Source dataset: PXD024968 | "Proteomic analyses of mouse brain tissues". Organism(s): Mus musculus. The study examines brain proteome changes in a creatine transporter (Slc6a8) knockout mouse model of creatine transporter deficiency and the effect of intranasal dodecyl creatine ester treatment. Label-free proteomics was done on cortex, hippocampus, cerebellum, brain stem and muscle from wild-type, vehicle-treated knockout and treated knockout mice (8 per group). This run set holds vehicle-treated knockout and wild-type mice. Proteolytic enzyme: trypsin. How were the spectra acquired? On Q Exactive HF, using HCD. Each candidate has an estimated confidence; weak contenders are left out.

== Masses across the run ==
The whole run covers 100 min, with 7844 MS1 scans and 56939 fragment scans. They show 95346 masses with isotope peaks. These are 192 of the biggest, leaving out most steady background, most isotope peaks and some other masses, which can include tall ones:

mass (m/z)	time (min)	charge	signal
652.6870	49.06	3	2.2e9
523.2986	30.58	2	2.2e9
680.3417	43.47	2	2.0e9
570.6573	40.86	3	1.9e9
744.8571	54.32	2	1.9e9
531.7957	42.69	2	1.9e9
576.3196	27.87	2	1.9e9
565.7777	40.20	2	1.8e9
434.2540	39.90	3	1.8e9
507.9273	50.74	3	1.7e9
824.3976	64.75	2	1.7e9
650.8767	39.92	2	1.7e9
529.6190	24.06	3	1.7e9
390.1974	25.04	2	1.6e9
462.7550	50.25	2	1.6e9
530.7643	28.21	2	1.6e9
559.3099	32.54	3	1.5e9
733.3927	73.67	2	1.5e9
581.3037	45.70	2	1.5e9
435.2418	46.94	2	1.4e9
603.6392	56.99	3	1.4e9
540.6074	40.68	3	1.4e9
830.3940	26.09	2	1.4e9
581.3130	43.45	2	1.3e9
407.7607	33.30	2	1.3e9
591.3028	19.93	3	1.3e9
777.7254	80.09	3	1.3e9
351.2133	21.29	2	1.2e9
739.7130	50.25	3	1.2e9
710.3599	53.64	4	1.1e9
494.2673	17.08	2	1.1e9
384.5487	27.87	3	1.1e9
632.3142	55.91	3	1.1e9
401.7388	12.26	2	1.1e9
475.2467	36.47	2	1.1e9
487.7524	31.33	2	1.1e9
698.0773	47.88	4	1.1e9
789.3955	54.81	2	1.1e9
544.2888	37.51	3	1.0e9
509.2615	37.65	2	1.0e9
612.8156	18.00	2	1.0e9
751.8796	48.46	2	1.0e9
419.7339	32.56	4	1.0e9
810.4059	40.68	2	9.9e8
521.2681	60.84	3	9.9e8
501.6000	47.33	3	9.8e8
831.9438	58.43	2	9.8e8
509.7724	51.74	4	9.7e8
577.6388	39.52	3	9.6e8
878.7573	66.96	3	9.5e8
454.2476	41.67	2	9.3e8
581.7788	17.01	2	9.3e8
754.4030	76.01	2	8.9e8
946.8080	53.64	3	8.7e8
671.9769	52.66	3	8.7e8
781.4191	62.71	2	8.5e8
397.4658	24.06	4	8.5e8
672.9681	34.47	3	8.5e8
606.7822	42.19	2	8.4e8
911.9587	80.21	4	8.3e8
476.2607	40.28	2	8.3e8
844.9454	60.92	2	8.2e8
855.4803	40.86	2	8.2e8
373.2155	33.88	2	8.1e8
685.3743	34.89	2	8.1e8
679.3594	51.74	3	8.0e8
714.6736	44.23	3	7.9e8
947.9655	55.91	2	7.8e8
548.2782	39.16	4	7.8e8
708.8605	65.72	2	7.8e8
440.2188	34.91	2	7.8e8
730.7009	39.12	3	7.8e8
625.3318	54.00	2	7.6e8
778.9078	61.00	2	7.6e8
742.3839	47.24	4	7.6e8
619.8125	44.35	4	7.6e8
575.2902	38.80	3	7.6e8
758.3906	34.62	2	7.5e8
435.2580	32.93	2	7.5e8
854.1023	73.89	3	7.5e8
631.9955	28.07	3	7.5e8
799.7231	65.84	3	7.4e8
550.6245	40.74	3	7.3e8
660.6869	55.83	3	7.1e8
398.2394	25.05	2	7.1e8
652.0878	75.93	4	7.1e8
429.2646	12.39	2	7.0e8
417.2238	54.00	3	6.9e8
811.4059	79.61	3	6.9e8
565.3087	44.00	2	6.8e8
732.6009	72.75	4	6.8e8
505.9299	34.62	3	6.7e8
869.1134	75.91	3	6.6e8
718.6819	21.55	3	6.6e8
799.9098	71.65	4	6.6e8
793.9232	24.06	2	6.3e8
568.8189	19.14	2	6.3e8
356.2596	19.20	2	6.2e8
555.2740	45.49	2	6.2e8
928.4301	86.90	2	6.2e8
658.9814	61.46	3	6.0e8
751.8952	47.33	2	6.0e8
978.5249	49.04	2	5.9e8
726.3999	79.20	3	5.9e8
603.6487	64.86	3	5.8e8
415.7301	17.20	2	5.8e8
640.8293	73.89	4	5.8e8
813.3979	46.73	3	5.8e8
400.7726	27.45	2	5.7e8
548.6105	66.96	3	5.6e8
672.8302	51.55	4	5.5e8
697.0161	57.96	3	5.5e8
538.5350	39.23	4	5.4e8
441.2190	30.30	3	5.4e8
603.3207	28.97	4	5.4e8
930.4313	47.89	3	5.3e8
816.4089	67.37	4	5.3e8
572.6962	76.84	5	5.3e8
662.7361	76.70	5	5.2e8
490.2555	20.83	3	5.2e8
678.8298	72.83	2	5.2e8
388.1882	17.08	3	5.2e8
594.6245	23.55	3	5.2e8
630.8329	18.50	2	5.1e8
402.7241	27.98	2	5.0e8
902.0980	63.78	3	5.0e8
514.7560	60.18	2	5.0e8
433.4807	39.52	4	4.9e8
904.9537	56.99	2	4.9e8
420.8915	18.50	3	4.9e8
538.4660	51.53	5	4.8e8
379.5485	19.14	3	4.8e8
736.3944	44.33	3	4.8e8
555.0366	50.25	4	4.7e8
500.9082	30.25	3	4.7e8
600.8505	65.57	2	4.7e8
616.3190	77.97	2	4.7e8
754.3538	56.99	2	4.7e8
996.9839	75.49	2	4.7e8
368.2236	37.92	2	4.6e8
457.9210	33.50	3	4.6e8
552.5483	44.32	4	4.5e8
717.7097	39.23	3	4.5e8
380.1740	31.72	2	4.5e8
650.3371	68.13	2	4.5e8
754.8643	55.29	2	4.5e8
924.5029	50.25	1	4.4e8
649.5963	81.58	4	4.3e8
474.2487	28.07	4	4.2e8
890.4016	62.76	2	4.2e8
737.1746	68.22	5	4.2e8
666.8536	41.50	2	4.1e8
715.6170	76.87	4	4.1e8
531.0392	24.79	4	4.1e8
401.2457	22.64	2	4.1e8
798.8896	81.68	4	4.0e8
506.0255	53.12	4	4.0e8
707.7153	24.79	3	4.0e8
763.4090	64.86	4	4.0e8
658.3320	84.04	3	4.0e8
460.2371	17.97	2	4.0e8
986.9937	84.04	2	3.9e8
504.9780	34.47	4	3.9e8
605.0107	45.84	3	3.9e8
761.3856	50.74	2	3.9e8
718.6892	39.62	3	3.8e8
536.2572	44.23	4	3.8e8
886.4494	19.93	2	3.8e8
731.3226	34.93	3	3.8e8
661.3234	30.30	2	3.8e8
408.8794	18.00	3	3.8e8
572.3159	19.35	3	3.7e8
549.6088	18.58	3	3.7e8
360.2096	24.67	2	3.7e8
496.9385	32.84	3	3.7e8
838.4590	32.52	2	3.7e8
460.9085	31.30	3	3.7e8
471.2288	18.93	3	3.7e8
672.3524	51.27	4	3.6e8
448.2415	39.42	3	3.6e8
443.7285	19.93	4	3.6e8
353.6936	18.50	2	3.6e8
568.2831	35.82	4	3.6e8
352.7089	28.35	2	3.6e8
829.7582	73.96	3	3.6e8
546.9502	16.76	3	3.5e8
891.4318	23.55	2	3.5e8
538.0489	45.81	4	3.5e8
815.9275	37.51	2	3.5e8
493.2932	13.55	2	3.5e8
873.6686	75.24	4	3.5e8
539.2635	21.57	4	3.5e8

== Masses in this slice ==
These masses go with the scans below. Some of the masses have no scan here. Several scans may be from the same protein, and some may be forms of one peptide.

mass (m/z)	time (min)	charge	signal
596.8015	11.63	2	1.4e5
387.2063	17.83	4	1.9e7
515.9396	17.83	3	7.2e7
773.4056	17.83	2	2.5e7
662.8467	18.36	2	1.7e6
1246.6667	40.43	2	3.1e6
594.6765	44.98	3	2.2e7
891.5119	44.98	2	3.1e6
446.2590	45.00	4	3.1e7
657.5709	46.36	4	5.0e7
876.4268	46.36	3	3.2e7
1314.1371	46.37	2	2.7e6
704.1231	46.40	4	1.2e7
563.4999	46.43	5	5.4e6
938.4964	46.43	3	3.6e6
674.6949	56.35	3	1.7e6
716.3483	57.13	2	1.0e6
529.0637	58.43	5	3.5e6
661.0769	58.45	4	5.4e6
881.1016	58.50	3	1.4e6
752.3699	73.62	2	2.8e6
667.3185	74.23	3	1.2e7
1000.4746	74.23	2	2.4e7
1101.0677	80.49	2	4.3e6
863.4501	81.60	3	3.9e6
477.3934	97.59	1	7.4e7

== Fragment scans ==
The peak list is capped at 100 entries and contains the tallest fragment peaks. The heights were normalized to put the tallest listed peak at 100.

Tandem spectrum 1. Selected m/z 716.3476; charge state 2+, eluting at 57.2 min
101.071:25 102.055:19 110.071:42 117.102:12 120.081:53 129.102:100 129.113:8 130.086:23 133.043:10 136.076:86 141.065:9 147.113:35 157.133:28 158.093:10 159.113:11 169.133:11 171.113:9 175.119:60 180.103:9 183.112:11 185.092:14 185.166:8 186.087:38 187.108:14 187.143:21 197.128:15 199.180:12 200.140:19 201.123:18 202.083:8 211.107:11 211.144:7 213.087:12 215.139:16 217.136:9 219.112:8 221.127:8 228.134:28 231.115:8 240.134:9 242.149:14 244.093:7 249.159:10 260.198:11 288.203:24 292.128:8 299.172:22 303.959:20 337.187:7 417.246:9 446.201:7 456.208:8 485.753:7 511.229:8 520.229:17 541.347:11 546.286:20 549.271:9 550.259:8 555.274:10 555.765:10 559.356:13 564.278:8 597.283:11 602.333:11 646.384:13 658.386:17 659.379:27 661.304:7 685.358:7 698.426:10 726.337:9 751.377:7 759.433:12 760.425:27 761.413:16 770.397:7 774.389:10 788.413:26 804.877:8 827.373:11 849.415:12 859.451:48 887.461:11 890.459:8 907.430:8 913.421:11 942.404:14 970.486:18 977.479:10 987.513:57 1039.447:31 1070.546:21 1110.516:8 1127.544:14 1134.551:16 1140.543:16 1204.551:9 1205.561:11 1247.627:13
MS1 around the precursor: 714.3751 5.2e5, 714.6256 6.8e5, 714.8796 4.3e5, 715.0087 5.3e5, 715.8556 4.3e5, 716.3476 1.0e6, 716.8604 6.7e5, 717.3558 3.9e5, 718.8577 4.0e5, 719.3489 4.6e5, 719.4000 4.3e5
Explained peaks:
mz,ion
147.113,y1 +K
417.246,y4 +AAQ
546.286,y5 +E
659.379,y6 +L
788.413,y7 +E
859.451,y8 +A
987.513,y9 +Q
129.102,y1-H2O
130.086,y1-NH3
770.397,y7-H2O
970.486,y9-NH3
485.753,y9-NH3++
211.107,b2-H2O
201.123,a2
101.071,Imm-Q
102.055,Imm-E
Candidate: LDESQAELEAAQK
Reliability: good, 90%

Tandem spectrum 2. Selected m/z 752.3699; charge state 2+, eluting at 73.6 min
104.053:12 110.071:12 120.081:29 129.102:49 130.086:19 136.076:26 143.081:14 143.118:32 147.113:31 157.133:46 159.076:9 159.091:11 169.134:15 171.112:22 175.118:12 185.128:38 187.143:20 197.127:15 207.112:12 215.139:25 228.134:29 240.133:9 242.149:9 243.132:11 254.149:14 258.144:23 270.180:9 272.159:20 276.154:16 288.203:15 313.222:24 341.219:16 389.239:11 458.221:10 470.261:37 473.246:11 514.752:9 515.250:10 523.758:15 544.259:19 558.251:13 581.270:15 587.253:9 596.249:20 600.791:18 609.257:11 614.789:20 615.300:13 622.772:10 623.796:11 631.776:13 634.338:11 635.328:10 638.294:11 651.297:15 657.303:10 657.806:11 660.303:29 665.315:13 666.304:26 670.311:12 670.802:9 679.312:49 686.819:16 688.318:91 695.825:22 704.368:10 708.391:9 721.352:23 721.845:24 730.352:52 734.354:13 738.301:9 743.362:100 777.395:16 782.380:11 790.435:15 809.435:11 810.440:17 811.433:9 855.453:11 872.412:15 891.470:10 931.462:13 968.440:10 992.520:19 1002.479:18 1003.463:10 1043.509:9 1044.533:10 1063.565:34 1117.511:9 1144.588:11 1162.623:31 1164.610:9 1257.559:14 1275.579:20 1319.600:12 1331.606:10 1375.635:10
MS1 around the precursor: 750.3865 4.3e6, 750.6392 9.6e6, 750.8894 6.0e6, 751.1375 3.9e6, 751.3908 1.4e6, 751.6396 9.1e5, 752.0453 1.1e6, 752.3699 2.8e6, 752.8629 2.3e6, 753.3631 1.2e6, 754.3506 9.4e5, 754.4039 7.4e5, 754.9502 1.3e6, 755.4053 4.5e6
Explained peaks:
mz,ion
147.113,y1 +K
276.154,y2 +E
389.239,y3 +L
523.758,y8++
581.270,y9++ +D
1319.600,y11 +SA
660.303,y11++
695.825,y12++ +A
185.128,b2 +LA
272.159,b3 +S
458.221,b5 +AD
738.301,b7 +IE(+37.96)
129.102,y1-H2O
130.086,y1-NH3
258.144,y2-H2O
514.752,y8-H2O++
515.250,y8-NH3++
651.297,y11-H2O++
686.819,y12-H2O++
254.149,b3-H2O
157.133,a2
743.362,precursor-H2O++
136.076,Imm-Y
Candidate: LASADIETYLLEK, carrying a potassium ion in place of a proton (+37.956 Da) at an undetermined site
Reliability: good, 90%

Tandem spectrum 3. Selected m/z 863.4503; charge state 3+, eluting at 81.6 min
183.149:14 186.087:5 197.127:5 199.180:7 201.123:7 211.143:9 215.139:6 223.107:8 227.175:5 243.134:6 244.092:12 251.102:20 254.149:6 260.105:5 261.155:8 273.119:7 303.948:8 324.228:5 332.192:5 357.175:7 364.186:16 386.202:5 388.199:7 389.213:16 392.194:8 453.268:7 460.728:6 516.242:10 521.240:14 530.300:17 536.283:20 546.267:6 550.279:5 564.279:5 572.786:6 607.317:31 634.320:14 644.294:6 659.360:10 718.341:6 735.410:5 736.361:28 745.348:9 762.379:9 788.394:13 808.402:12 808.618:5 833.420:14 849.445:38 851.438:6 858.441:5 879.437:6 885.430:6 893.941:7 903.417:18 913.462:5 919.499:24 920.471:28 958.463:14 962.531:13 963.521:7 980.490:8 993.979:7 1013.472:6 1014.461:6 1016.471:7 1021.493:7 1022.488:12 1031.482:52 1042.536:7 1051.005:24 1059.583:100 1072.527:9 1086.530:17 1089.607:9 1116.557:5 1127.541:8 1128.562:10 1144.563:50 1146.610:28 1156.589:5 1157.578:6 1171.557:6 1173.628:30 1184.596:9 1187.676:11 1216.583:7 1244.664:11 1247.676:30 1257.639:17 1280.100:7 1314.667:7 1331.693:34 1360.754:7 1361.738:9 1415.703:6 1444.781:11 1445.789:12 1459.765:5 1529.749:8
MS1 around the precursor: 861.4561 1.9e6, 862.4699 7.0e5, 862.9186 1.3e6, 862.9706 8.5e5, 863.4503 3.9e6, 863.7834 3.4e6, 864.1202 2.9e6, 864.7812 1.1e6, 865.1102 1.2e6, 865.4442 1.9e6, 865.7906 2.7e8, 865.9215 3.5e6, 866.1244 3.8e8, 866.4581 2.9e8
Explained peaks:
mz,ion
332.192,y3 +NAK
389.213,y4 +G
536.283,y5 +F
607.317,y6 +A
736.361,y7 +E
849.445,y8 +L
962.531,y9 +L
1059.583,y10 +P
530.300,y10++
1173.628,y11 +N
1244.664,y12 +A
1331.693,y13 +S
1444.781,y14 +I
388.199,b3 +KMQ
546.267,b5 +GT
659.360,b6 +L
788.394,b7 +E
903.417,b8 +D
1031.482,b9 +Q
516.242,b9++
1144.563,b10 +I
572.786,b10++
1257.639,b11 +I
1415.703,b13 +SA
1529.749,b14 +N
201.123,y2-NH3
718.341,y7-H2O
1156.589,y11-NH3
1314.667,y13-NH3
1013.472,b9-H2O
1014.461,b9-NH3
1127.541,b10-NH3
564.279,b10-NH3++
183.149,int. PL-CO
186.087,int. QG
197.127,int. TL-H2O
199.180,int. II-CO
211.143,int. PL
215.139,int. TL
227.175,int. II
243.134,int. LE
244.092,int. DQ
260.105,int. MQ
273.119,int. SAN
324.228,int. PLL
357.175,int. DQI
386.202,int. ISAN
453.268,int. PLLE
1445.789,y14 13C
Candidate: KMQGTLEDQIISANPLLEAFGNAK
Reliability: firm, 99%

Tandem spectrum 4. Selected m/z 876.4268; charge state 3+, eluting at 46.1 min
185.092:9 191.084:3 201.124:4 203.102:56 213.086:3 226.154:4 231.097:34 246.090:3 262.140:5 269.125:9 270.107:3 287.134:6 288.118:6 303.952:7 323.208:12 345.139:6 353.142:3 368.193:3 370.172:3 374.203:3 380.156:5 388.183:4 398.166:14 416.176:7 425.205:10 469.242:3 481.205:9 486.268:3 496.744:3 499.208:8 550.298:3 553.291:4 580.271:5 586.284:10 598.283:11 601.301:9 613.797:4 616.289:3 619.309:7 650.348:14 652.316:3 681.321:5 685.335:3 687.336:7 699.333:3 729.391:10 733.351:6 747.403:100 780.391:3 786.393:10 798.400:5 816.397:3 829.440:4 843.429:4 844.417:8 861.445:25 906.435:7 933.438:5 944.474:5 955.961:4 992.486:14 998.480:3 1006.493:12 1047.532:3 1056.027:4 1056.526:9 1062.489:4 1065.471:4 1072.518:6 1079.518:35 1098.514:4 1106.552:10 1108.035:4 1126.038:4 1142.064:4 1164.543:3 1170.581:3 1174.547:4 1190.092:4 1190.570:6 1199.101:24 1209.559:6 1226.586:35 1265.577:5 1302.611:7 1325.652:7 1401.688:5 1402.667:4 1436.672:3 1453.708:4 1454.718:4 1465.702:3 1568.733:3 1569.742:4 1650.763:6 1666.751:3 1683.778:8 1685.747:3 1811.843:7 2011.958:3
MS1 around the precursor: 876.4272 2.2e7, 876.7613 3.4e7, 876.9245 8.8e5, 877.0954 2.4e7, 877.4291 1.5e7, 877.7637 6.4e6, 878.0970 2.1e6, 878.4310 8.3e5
Explained peaks:
mz,ion
262.140,y2 +DK
425.205,y3 +Y
553.291,y4 +K
650.348,y5 +P
747.403,y6 +P
374.203,y6++
861.445,y7 +N
992.486,y8 +M
496.744,y8++
1079.518,y9 +S
1226.586,y10 +F
613.797,y10++
1325.652,y11 +V
1453.708,y12 +Q
1568.733,y13 +D
1683.778,y14 +D
1811.843,y15 +K
906.435,y15++
955.961,y16++ +V
2011.958,y17 +T
1006.493,y17++
1056.027,y18++ +V
1106.552,y19++ +T
1142.064,y20++ +A
1170.581,y21++ +G
1199.101,y22++ +G
231.097,b2 +TE
288.118,b3 +G
345.139,b4 +G
416.176,b5 +A
616.289,b7 +TV
816.397,b9 +TV
1174.547,b12 +KDD
1302.611,b13 +Q
1401.688,b14 +V
729.391,y6-H2O
843.429,y7-H2O
844.417,y7-NH3
1062.489,y9-NH3
1209.559,y10-NH3
1436.672,y12-NH3
1666.751,y14-NH3
1190.092,y22-H2O++
1190.570,y22-NH3++
213.086,b2-H2O
270.107,b3-H2O
398.166,b5-H2O
499.208,b6-H2O
598.283,b7-H2O
699.333,b8-H2O
798.400,b9-H2O
203.102,a2
388.183,a5
201.124,int. TV
226.154,int. PK
246.090,int. MN
287.134,int. GGAT
323.208,int. PPK
486.268,int. PPKY
601.301,int. PPKYD
1056.526,y18++ 13C
1454.718,y12 13C
1569.742,y13 13C
Candidate: TEGGATVTVKDDQVFSMNPPKYDK
Reliability: firm, 99%

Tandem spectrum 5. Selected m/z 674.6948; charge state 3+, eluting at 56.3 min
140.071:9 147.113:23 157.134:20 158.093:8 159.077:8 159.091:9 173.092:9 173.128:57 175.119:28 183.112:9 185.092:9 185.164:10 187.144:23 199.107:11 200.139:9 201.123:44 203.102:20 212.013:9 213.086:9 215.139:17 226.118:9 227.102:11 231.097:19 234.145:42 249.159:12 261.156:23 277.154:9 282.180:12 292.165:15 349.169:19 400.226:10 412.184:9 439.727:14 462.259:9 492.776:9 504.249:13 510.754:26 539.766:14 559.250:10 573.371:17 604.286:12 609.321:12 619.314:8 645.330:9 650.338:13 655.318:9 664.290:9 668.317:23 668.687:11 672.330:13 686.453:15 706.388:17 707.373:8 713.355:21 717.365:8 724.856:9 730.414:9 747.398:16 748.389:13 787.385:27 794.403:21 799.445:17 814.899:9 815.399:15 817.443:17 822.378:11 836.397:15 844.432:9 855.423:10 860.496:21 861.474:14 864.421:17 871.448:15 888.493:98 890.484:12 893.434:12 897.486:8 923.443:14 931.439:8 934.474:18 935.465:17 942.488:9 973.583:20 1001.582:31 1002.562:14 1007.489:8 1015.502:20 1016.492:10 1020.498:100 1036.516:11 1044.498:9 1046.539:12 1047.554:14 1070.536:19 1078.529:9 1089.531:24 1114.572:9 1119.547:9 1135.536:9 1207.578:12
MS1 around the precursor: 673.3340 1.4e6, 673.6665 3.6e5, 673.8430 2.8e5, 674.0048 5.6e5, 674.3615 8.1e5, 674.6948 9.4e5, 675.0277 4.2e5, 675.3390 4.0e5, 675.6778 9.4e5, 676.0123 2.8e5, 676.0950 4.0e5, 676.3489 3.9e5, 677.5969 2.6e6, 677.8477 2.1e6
Explained peaks:
mz,ion
147.113,y1 +K
234.145,y2 +S
349.169,y3 +D
462.259,y4 +I
609.321,y5 +F
794.403,y7 +GQ
923.443,y8 +E
1020.498,y9 +P
510.754,y9++
1002.562,b9
707.373,b13++
492.776,b9-H2O++
668.687,precursor-H2O+++
Candidate: YRILNASAIPEGQFIDSK
Reliability: good, 90%

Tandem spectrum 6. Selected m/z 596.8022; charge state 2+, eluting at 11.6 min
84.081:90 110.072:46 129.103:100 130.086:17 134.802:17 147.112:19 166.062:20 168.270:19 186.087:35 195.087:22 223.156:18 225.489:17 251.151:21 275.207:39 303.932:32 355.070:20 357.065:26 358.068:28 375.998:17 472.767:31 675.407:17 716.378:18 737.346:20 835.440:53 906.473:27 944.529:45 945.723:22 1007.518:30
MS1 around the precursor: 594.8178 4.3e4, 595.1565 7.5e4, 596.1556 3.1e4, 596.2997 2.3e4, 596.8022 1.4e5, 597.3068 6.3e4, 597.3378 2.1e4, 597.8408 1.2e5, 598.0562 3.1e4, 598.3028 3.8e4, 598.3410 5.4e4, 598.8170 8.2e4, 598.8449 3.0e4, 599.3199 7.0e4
Explained peaks:
mz,ion
147.112,y1 +K
275.207,y2 +K
675.407,y6
835.440,y7 +C(+57.02)
906.473,y8 +A
1007.518,y9 +T
186.087,b2 +AN
129.103,y1-H2O
130.086,y1-NH3
84.081,Imm-K-NH3
Candidate: ANTAC(+57.02)ATLDKK
Reliability: firm, 99%

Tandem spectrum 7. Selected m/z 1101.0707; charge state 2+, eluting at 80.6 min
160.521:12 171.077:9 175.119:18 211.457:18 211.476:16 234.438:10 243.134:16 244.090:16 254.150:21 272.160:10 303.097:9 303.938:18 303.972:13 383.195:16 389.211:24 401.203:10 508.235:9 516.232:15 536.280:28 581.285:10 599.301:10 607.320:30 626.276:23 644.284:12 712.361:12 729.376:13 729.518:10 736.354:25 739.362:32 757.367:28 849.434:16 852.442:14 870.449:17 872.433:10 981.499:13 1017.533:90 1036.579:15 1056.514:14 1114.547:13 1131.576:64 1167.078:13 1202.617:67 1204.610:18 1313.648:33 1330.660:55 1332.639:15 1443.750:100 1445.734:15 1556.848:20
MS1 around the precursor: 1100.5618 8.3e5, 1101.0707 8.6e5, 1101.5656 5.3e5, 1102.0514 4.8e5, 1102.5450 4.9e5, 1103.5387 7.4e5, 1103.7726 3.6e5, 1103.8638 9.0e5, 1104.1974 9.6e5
Explained peaks:
mz,ion
389.211,y4
536.280,y5 +F
607.320,y6 +A
736.354,y7 +E
849.434,y8 +L
1017.533,y10 +PA
1131.576,y11 +N
1202.617,y12 +A
1330.660,y13 +Q
1443.750,y14 +I
1556.848,y15 +I
272.160,b3 +GTL
401.203,b4 +E
516.232,b5 +D
644.284,b6 +Q
757.367,b7 +I
870.449,b8 +I
1114.547,y11-NH3
1313.648,y13-NH3
254.150,b3-H2O
383.195,b4-H2O
626.276,b6-H2O
739.362,b7-H2O
852.442,b8-H2O
981.499,b9-NH3
729.376,a7
243.134,int. LE
244.090,int. DQ
Candidate: GTLEDQIIQANPALEAFGNAK at M+1
Reliability: good, 90%

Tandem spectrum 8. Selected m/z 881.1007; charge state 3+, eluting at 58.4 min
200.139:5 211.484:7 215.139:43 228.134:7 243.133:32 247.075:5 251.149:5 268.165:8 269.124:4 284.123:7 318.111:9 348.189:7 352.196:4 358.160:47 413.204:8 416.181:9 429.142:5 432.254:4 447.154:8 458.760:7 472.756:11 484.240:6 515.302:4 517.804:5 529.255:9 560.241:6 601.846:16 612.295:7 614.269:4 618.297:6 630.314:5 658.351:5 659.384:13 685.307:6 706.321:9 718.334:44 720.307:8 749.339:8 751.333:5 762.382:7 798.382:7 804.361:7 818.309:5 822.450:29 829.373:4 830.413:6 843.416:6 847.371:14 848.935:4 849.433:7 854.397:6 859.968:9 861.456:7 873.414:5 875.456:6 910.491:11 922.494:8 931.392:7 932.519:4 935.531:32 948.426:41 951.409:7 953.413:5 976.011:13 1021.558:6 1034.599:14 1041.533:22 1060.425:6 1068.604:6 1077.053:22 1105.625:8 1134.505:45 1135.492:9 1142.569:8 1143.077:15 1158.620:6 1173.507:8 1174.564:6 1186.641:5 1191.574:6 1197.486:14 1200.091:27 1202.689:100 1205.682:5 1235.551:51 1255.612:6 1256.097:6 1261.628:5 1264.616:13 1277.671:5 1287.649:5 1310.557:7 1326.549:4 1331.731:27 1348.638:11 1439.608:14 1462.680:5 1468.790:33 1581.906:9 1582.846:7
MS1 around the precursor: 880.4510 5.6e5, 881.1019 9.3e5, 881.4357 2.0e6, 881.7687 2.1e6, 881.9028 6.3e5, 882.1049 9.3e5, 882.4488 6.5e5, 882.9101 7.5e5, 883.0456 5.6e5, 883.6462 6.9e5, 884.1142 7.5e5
Explained peaks:
mz,ion
432.254,y3 +KER
659.384,y5 +NL
822.450,y6 +Y
935.531,y7 +L
1034.599,y8 +V
517.804,y8++
1105.625,y9 +A
1202.689,y10 +P
601.846,y10++
1331.731,y11 +E
1468.790,y12 +H
859.968,y14++ +HL
910.491,y15++ +T
976.011,y16++ +M
1041.533,y17++ +M
1077.053,y18++ +A
1142.569,y19++ +M
1200.091,y20++ +D
1264.616,y21++ +E
243.133,b2 +IE
358.160,b3 +D
560.241,b5 +MA
1060.425,b9
1173.507,b10 +L
1310.557,b11 +H
1439.608,b12 +E
720.307,b12++
804.361,b14++ +PA
1191.574,y20-NH3++
1255.612,y21-H2O++
1256.097,y21-NH3++
215.139,a2
200.139,int. NL-CO
228.134,int. NL
247.075,int. DM
251.149,int. HL
268.165,int. PAV
318.111,int. DMA
352.196,int. THL
447.154,int. EDMA
658.351,int. PAVLYN
1143.077,y19++ 13C
Candidate: IEDMAMMTHLHEPAVLYNLKER
Reliability: firm, 99%

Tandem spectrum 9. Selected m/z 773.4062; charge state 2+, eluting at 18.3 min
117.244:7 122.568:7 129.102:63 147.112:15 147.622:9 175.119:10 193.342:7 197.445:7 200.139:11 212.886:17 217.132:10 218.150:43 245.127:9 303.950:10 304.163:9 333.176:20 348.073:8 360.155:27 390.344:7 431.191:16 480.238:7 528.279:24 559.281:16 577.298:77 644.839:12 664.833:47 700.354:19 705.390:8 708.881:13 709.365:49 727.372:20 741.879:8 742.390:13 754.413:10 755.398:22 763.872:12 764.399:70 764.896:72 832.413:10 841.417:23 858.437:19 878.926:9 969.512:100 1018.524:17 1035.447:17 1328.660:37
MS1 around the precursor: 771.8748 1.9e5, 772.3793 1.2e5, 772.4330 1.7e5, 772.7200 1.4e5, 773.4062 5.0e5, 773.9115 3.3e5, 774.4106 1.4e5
Explained peaks:
mz,ion
147.112,y1 +K
218.150,y2 +A
333.176,y3 +D
577.298,y5 +PF
705.390,y6 +K
1018.524,y9 +AQN
708.881,y12++ +RIE
528.279,b4
727.372,b6 +AQ
841.417,b7 +N
969.512,b8 +K
1328.660,b11 +PFD
664.833,b11++
700.354,b12++ +A
129.102,y1-H2O
200.139,y2-H2O
559.281,y5-H2O
709.365,b6-H2O
764.399,precursor-H2O++
764.896,precursor-NH3++
217.132,int. PF-CO
245.127,int. PF
360.155,int. PFD
431.191,int. PFDA
Candidate: ERIEAQNKPFDAK
Reliability: firm, 99%

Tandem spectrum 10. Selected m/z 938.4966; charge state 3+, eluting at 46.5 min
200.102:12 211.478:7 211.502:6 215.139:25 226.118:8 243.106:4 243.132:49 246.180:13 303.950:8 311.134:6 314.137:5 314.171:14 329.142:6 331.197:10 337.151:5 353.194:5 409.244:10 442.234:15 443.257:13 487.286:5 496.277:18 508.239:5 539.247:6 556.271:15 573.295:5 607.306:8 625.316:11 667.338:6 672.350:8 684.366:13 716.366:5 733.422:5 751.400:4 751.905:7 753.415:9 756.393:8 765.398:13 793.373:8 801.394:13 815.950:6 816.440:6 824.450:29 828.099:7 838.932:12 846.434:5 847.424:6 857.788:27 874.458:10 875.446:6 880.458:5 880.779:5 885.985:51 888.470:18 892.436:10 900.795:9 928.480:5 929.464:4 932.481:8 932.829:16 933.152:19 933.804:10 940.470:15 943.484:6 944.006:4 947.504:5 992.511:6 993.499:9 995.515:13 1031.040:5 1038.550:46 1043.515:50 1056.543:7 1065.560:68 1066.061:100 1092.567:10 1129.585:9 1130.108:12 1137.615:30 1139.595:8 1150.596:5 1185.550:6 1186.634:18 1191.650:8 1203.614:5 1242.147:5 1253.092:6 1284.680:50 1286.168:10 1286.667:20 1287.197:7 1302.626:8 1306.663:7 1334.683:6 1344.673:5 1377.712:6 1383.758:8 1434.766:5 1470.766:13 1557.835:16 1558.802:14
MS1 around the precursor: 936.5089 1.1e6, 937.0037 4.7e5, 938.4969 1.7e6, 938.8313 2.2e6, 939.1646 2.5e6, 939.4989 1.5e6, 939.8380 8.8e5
Explained peaks:
mz,ion
246.180,y2 +VK
409.244,y3 +Y
496.277,y4 +S
625.316,y5 +E
753.415,y6 +K
824.450,y7 +A
1038.550,y9 +VD
1137.615,y10 +V
1284.680,y11 +F
1383.758,y12 +V
1470.766,y13 +S
1557.835,y14 +S
885.985,y16++ +AK(+14.02)
943.484,y17++ +D
1065.560,y19++ +PF
1186.634,y21++ +NK
1286.168,y23++ +AQ
857.788,y23+++
900.795,y24+++ +E
243.132,b2 +IE
314.171,b3 +A
442.234,b4 +Q
556.271,b5 +N
684.366,b6 +K
928.480,b8 +PF
1043.515,b9 +D
672.350,b12++ +AK(+14.02)S
765.398,b14++ +SV
838.932,b15++ +F
888.470,b16++ +V
995.515,b18++ +VD
1031.040,b19++ +A
607.306,y5-H2O
1056.543,y19-H2O++
1242.147,y22-NH3++
539.247,b5-NH3
667.338,b6-NH3
756.393,b14-H2O++
1150.596,b21-H2O++
215.139,a2
932.481,precursor-H2O+++
932.829,precursor-NH3+++
200.102,int. AQ
243.106,int. QN
311.134,int. EAQ-H2O
329.142,int. EAQ
508.239,int. KESY
1066.061,y19++ 13C
1286.667,y23++ 13C
Candidate: IEAQNKPFDAK(+14.02)SSVFVVDAKESYVK
Reliability: good, 85%
Not ruled out: none of these - speculative, 15%

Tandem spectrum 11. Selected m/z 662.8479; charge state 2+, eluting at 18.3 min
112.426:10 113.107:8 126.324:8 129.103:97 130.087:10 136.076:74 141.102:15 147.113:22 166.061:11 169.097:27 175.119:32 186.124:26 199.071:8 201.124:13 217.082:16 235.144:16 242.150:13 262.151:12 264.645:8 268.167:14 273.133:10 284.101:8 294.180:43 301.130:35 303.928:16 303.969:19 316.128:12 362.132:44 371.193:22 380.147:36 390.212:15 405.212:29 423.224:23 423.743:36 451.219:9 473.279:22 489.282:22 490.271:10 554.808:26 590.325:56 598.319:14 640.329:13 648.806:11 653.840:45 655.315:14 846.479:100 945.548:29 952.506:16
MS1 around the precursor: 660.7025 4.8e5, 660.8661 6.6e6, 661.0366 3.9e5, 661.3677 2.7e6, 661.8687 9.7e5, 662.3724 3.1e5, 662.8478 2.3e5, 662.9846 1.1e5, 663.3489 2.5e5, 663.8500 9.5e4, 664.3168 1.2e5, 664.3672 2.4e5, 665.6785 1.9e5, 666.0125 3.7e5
Explained peaks:
mz,ion
175.119,y1 +R
262.151,y2 +S
390.212,y3 +Q
489.282,y4 +V
590.325,y5 +T
846.479,y7 +K(+57.02)A
423.743,y7++
945.548,y8 +V
473.279,y8++
554.808,y9++ +Y
598.319,y10++ +S
217.082,b2 +ES
380.147,b3 +Y
199.071,b2-H2O
362.132,b3-H2O
653.840,precursor-H2O++
201.124,int. TV
136.076,Imm-Y
Candidate: ESYVK(+57.02)ATVQSR
Reliability: fair, 75%
Not ruled out: none of these - speculative, 25%

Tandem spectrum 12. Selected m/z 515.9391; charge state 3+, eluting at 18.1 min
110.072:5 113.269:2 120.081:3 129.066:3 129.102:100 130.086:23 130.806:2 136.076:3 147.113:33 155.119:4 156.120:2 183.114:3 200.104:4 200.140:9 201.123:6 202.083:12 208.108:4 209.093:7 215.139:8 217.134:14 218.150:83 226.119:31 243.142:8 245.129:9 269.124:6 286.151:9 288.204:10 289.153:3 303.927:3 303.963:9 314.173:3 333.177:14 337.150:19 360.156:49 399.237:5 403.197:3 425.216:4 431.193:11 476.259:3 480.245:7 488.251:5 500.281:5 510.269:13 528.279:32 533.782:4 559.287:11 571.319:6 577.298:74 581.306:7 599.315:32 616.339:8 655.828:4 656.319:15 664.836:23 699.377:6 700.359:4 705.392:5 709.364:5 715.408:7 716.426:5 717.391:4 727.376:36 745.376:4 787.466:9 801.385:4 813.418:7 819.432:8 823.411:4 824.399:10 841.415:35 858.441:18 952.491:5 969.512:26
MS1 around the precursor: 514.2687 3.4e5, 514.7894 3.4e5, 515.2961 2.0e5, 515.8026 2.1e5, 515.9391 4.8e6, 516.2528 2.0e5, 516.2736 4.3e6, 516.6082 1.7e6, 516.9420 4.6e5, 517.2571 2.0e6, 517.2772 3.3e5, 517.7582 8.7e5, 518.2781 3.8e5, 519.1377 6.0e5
Same neutral mass as scan 9, at another charge and at about the same time. Recurring here: scan 9's b7, b8, b11++, y1, y2, y3, y5 and y6.
Explained peaks:
mz,ion
147.113,y1 +K
218.150,y2 +A
333.177,y3 +D
480.245,y4 +F
577.298,y5 +P
289.153,y5++
705.392,y6 +K
819.432,y7 +N
286.151,b2 +ER
399.237,b3 +I
528.279,b4 +E
599.315,b5 +A
727.376,b6 +Q
841.415,b7 +N
969.512,b8 +K
533.782,b9++ +P
664.836,b11++ +FD
129.102,y1-H2O
130.086,y1-NH3
200.140,y2-H2O
201.123,y2-NH3
559.287,y5-H2O
269.124,b2-NH3
581.306,b5-H2O
709.364,b6-H2O
823.411,b7-H2O
952.491,b8-NH3
476.259,b8-H2O++
655.828,b11-H2O++
656.319,b11-NH3++
500.281,a4
571.319,a5
699.377,a6
813.418,a7
510.269,precursor-NH3+++
200.104,int. AQ
217.134,int. PF-CO
245.129,int. PF
314.173,int. IEA
360.156,int. PFD
431.193,int. PFDA
488.251,int. KPFD
120.081,Imm-F
Candidate: ERIEAQNKPFDAK
Reliability: firm, 99%

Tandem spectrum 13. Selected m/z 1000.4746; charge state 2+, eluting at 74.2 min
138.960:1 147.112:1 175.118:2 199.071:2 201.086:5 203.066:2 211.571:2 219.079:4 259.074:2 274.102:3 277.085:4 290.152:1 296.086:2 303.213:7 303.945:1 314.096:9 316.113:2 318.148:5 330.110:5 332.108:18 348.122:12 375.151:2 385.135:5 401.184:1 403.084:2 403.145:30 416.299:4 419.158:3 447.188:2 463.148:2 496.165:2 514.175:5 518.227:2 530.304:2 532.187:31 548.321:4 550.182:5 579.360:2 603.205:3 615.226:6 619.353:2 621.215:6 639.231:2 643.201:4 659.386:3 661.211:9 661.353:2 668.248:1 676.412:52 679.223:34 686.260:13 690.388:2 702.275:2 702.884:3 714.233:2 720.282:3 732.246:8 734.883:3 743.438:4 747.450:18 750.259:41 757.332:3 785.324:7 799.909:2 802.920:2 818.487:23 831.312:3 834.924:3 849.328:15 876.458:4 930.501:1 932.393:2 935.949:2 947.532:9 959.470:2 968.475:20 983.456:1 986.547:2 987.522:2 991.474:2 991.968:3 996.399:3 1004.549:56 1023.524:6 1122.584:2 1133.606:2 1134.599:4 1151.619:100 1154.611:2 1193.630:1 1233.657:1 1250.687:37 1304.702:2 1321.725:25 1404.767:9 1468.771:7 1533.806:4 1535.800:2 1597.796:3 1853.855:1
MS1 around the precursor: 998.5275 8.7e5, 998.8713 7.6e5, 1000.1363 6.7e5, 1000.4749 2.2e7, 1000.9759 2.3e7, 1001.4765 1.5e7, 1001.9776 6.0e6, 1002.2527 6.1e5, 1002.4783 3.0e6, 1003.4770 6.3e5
Explained peaks:
mz,ion
147.112,y1 +K
303.213,y2 +R
416.299,y3 +L
579.360,y4 +Y
676.412,y5 +P
747.450,y6 +A
818.487,y7 +A
947.532,y8 +E
1004.549,y9 +G
1151.619,y10 +F
1250.687,y11 +V
1321.725,y12 +A
1468.771,y13 +M(+15.99)
734.883,y13++
1597.796,y14 +E
834.924,y15++ +A
935.949,y17++ +SD
332.108,b3 +(+42.01)-SSD
403.145,b4 +A
532.187,b5 +E
679.223,b6 +M(+15.99)
750.259,b7 +A
849.328,b8 +V
996.399,b9 +F
659.386,y5-NH3
930.501,y8-NH3
986.547,y9-H2O
987.522,y9-NH3
1133.606,y10-H2O
1134.599,y10-NH3
1233.657,y11-NH3
1304.702,y12-NH3
1404.767,y13-CH4SO
702.884,y13-CH4SO++
1533.806,y14-CH4SO
802.920,y15-CH4SO++
199.071,b2-H2O
314.096,b3-H2O
385.135,b4-H2O
514.175,b5-H2O
615.226,b6-CH4SO
661.211,b6-H2O
686.260,b7-CH4SO
732.246,b7-H2O
831.312,b8-H2O
932.393,b9-CH4SO
375.151,a4
968.475,precursor-CH4SO++
991.474,precursor-H2O++
991.968,precursor-NH3++
201.086,int. AE
203.066,int. SD
219.079,int. M(+15.99)A
259.074,int. EM(+15.99)-H2O
274.102,int. SDA
277.085,int. EM(+15.99)
316.113,int. DAE
318.148,int. M(+15.99)AV
330.110,int. AEM(+15.99)-H2O
348.122,int. AEM(+15.99)
419.158,int. AEM(+15.99)A
447.188,int. EM(+15.99)AV
463.148,int. DAEM(+15.99)
530.304,int. PYLR
Candidate: (+42.01)-SSDAEM(+15.99)AVFGEAAPYLRK
Reliability: firm, 99%

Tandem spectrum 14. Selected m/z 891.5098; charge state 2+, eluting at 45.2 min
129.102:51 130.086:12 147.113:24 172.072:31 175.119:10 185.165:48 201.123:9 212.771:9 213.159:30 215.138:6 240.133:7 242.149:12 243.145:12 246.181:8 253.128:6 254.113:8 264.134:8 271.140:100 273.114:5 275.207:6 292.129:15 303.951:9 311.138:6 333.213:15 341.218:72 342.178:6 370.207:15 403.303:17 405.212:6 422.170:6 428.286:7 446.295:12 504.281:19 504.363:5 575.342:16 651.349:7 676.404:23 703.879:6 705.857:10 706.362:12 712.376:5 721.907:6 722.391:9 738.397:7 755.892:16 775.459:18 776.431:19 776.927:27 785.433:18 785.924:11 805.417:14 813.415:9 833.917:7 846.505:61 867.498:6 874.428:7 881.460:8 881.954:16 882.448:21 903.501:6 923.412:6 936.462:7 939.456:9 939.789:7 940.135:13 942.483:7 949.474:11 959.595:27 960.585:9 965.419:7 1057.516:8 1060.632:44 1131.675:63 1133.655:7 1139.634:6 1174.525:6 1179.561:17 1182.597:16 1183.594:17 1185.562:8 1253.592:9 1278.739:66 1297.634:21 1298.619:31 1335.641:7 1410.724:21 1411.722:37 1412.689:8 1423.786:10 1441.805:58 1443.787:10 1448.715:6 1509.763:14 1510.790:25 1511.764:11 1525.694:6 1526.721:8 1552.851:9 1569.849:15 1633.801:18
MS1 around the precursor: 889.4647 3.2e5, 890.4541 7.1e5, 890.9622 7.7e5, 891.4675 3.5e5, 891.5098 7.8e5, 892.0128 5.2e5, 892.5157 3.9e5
Explained peaks:
mz,ion
147.113,y1 +K
275.207,y2 +K
403.303,y3 +K
676.404,y6 +TGD
775.459,y7 +V
846.505,y8 +A
959.595,y9 +I
1060.632,y10 +T
1131.675,y11 +A
1278.739,y12 +F
1441.805,y13 +Y
1569.849,y14 +Q
785.433,y14++
213.159,b2 +VI
341.218,b3 +Q
504.281,b4 +Y
651.349,b5 +F
722.391,b6 +A
129.102,y1-H2O
130.086,y1-NH3
1423.786,y13-H2O
1552.851,y14-NH3
776.431,y14-H2O++
776.927,y14-NH3++
805.417,b7-H2O
185.165,a2
201.123,int. VT
215.138,int. TI
242.149,int. IQ
264.134,int. QY-CO
292.129,int. QY
311.138,int. YF
405.212,int. IQY
Candidate: VIQYFATIAVTGDKKK
Reliability: firm, 99%
Apparently also in the isolation window: NGVVLDSNDKYEISVK (2+), giving b2 172.072, y2 246.181, b3 271.140, y3 333.213, b4 370.207, y4 446.295, y5 575.342, y6 738.397, y10 1182.597, y11 1297.634, b15 1633.801

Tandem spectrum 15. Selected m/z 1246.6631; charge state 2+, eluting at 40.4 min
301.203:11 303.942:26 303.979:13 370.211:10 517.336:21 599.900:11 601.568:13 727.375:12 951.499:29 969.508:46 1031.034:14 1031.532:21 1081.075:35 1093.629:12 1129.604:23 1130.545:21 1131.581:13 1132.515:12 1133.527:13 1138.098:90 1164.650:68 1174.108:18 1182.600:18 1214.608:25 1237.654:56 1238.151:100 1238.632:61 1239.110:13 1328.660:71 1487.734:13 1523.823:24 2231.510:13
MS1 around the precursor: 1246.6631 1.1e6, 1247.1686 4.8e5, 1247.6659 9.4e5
Explained peaks:
mz,ion
951.499,y9
1093.629,y10 +K(+14.02)
1164.650,y11 +A
1523.823,y14 +PFD
727.375,b6
969.508,b8 +NK
1328.660,b11 +PFD
1031.034,b18++
1138.098,b20++ +VD
1237.654,precursor-H2O++
1238.151,precursor-NH3++
1031.532,b18++ 13C
Candidate: ERIEAQNKPFDAK(+14.02)SSVFVVDAK
Reliability: speculative, 25%
Not ruled out: ERIEAQNKPFDAKSSVFVVD(+14.02)AK - speculative, 10%; none of these - fair, 65%

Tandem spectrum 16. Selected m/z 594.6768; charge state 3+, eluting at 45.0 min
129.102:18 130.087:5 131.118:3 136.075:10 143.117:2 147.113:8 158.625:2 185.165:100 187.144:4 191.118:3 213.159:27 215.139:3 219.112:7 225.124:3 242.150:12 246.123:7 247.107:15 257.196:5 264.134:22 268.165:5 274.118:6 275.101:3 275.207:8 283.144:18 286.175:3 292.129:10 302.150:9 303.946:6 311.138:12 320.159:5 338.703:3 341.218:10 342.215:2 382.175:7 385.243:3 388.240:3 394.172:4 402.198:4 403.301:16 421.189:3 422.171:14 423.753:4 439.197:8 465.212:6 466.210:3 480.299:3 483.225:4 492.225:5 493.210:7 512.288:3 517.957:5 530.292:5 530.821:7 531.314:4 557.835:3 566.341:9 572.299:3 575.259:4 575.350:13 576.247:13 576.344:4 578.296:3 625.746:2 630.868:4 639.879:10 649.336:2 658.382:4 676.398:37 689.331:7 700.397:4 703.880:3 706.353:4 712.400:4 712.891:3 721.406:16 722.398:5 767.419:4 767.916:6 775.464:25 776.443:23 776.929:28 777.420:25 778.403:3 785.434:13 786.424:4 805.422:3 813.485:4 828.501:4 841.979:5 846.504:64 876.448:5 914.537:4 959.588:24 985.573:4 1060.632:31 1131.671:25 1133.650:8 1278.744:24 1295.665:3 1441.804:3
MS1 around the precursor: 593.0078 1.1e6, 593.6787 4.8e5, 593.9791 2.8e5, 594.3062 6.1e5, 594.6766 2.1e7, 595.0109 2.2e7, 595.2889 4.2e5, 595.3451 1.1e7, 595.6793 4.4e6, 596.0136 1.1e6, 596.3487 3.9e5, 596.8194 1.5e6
The same neutral mass as scan 14, in a different charge state and at about the same time. Recurring here: that scan's y7, y8, y9, y10, y11, y12, y13 and y14++.
Explained peaks:
mz,ion
147.113,y1 +K
275.207,y2 +K
403.301,y3 +K
575.350,y5 +GD
676.398,y6 +T
338.703,y6++
775.464,y7 +V
388.240,y7++
846.504,y8 +A
423.753,y8++
959.588,y9 +I
480.299,y9++
1060.632,y10 +T
530.821,y10++
1131.671,y11 +A
566.341,y11++
1278.744,y12 +F
639.879,y12++
1441.804,y13 +Y
721.406,y13++
785.434,y14++ +Q
841.979,y15++ +I
213.159,b2 +VI
341.218,b3 +Q
129.102,y1-H2O
130.087,y1-NH3
257.196,y2-H2O
658.382,y6-H2O
828.501,y8-H2O
630.868,y12-H2O++
712.400,y13-H2O++
712.891,y13-NH3++
776.929,y14-NH3++
805.422,b7-H2O
185.165,a2
187.144,int. TI-CO
191.118,int. FA-CO
215.139,int. TI
219.112,int. FA
242.150,int. IQ
264.134,int. QY-CO
268.165,int. ATI-H2O
283.144,int. YF-CO
286.175,int. ATI
292.129,int. QY
302.150,int. FAT-H2O
311.138,int. YF
320.159,int. FAT
382.175,int. YFA
385.243,int. TIAV
402.198,int. TGDK
439.197,int. QYF
483.225,int. YFAT
136.075,Imm-Y
Candidate: VIQYFATIAVTGDKKK
Reliability: firm, 99%

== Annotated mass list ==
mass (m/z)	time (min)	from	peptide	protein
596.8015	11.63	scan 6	ANTAC(+57.02)ATLDKK	a variant or close relative of Myh4
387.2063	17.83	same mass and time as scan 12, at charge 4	ERIEAQNKPFDAK	Myh4 (or a close relative)
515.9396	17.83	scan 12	ERIEAQNKPFDAK	Myh4 (or a close relative)
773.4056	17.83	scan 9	ERIEAQNKPFDAK	Myh4 (or a close relative)
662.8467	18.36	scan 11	ESYVK(+57.02)ATVQSR (uncertain)	Myh4, if the peptide is right
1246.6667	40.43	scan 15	ERIEAQNKPFDAK(+14.02)SSVFVVDAK (only a guess)	Myh4 (or a close relative), if the peptide is right
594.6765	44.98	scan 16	VIQYFATIAVTGDKKK	Myh4 (or a close relative)
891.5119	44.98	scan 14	VIQYFATIAVTGDKKK	Myh4 (or a close relative)
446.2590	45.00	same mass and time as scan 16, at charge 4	VIQYFATIAVTGDKKK	Myh4 (or a close relative)
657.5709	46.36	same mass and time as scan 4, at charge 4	TEGGATVTVKDDQVFSMNPPKYDK	Myh4
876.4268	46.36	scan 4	TEGGATVTVKDDQVFSMNPPKYDK	Myh4
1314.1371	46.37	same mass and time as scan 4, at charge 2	TEGGATVTVKDDQVFSMNPPKYDK	Myh4
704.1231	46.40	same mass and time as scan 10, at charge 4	IEAQNKPFDAK(+14.02)SSVFVVDAKESYVK	Myh4
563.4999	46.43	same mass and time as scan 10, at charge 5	IEAQNKPFDAK(+14.02)SSVFVVDAKESYVK	Myh4
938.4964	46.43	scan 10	IEAQNKPFDAK(+14.02)SSVFVVDAKESYVK	Myh4
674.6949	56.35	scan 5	YRILNASAIPEGQFIDSK	a variant or close relative of Myh4
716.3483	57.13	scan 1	LDESQAELEAAQK	a variant or close relative of Myh4
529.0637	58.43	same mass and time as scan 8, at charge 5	IEDMAMMTHLHEPAVLYNLKER	Myh4 (or a close relative)
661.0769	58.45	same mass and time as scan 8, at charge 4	IEDMAMMTHLHEPAVLYNLKER	Myh4 (or a close relative)
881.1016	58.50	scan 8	IEDMAMMTHLHEPAVLYNLKER	Myh4 (or a close relative)
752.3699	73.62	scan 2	LASADIETYLLEK, carrying a potassium ion in place of a proton (+37.956 Da) at an undetermined site	Myh4 (or a close relative)
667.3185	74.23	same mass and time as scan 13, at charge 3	(+42.01)-SSDAEM(+15.99)AVFGEAAPYLRK	Myh4 (or a close relative)
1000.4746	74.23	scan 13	(+42.01)-SSDAEM(+15.99)AVFGEAAPYLRK	Myh4 (or a close relative)
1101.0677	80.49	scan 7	GTLEDQIIQANPALEAFGNAK at M+1	Myh7 (or a close relative)
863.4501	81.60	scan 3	KMQGTLEDQIISANPLLEAFGNAK	Myh4 (or a close relative)
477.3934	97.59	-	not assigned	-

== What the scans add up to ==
- Scans 1, 2, 3, 4, 5, 6, 8, 9, 10, 12, 13, 14 and 16: 11 peptides of Myosin-4 (Myh4, Q5SX39) or of its close relatives. Scans 11 and 15 may belong here too.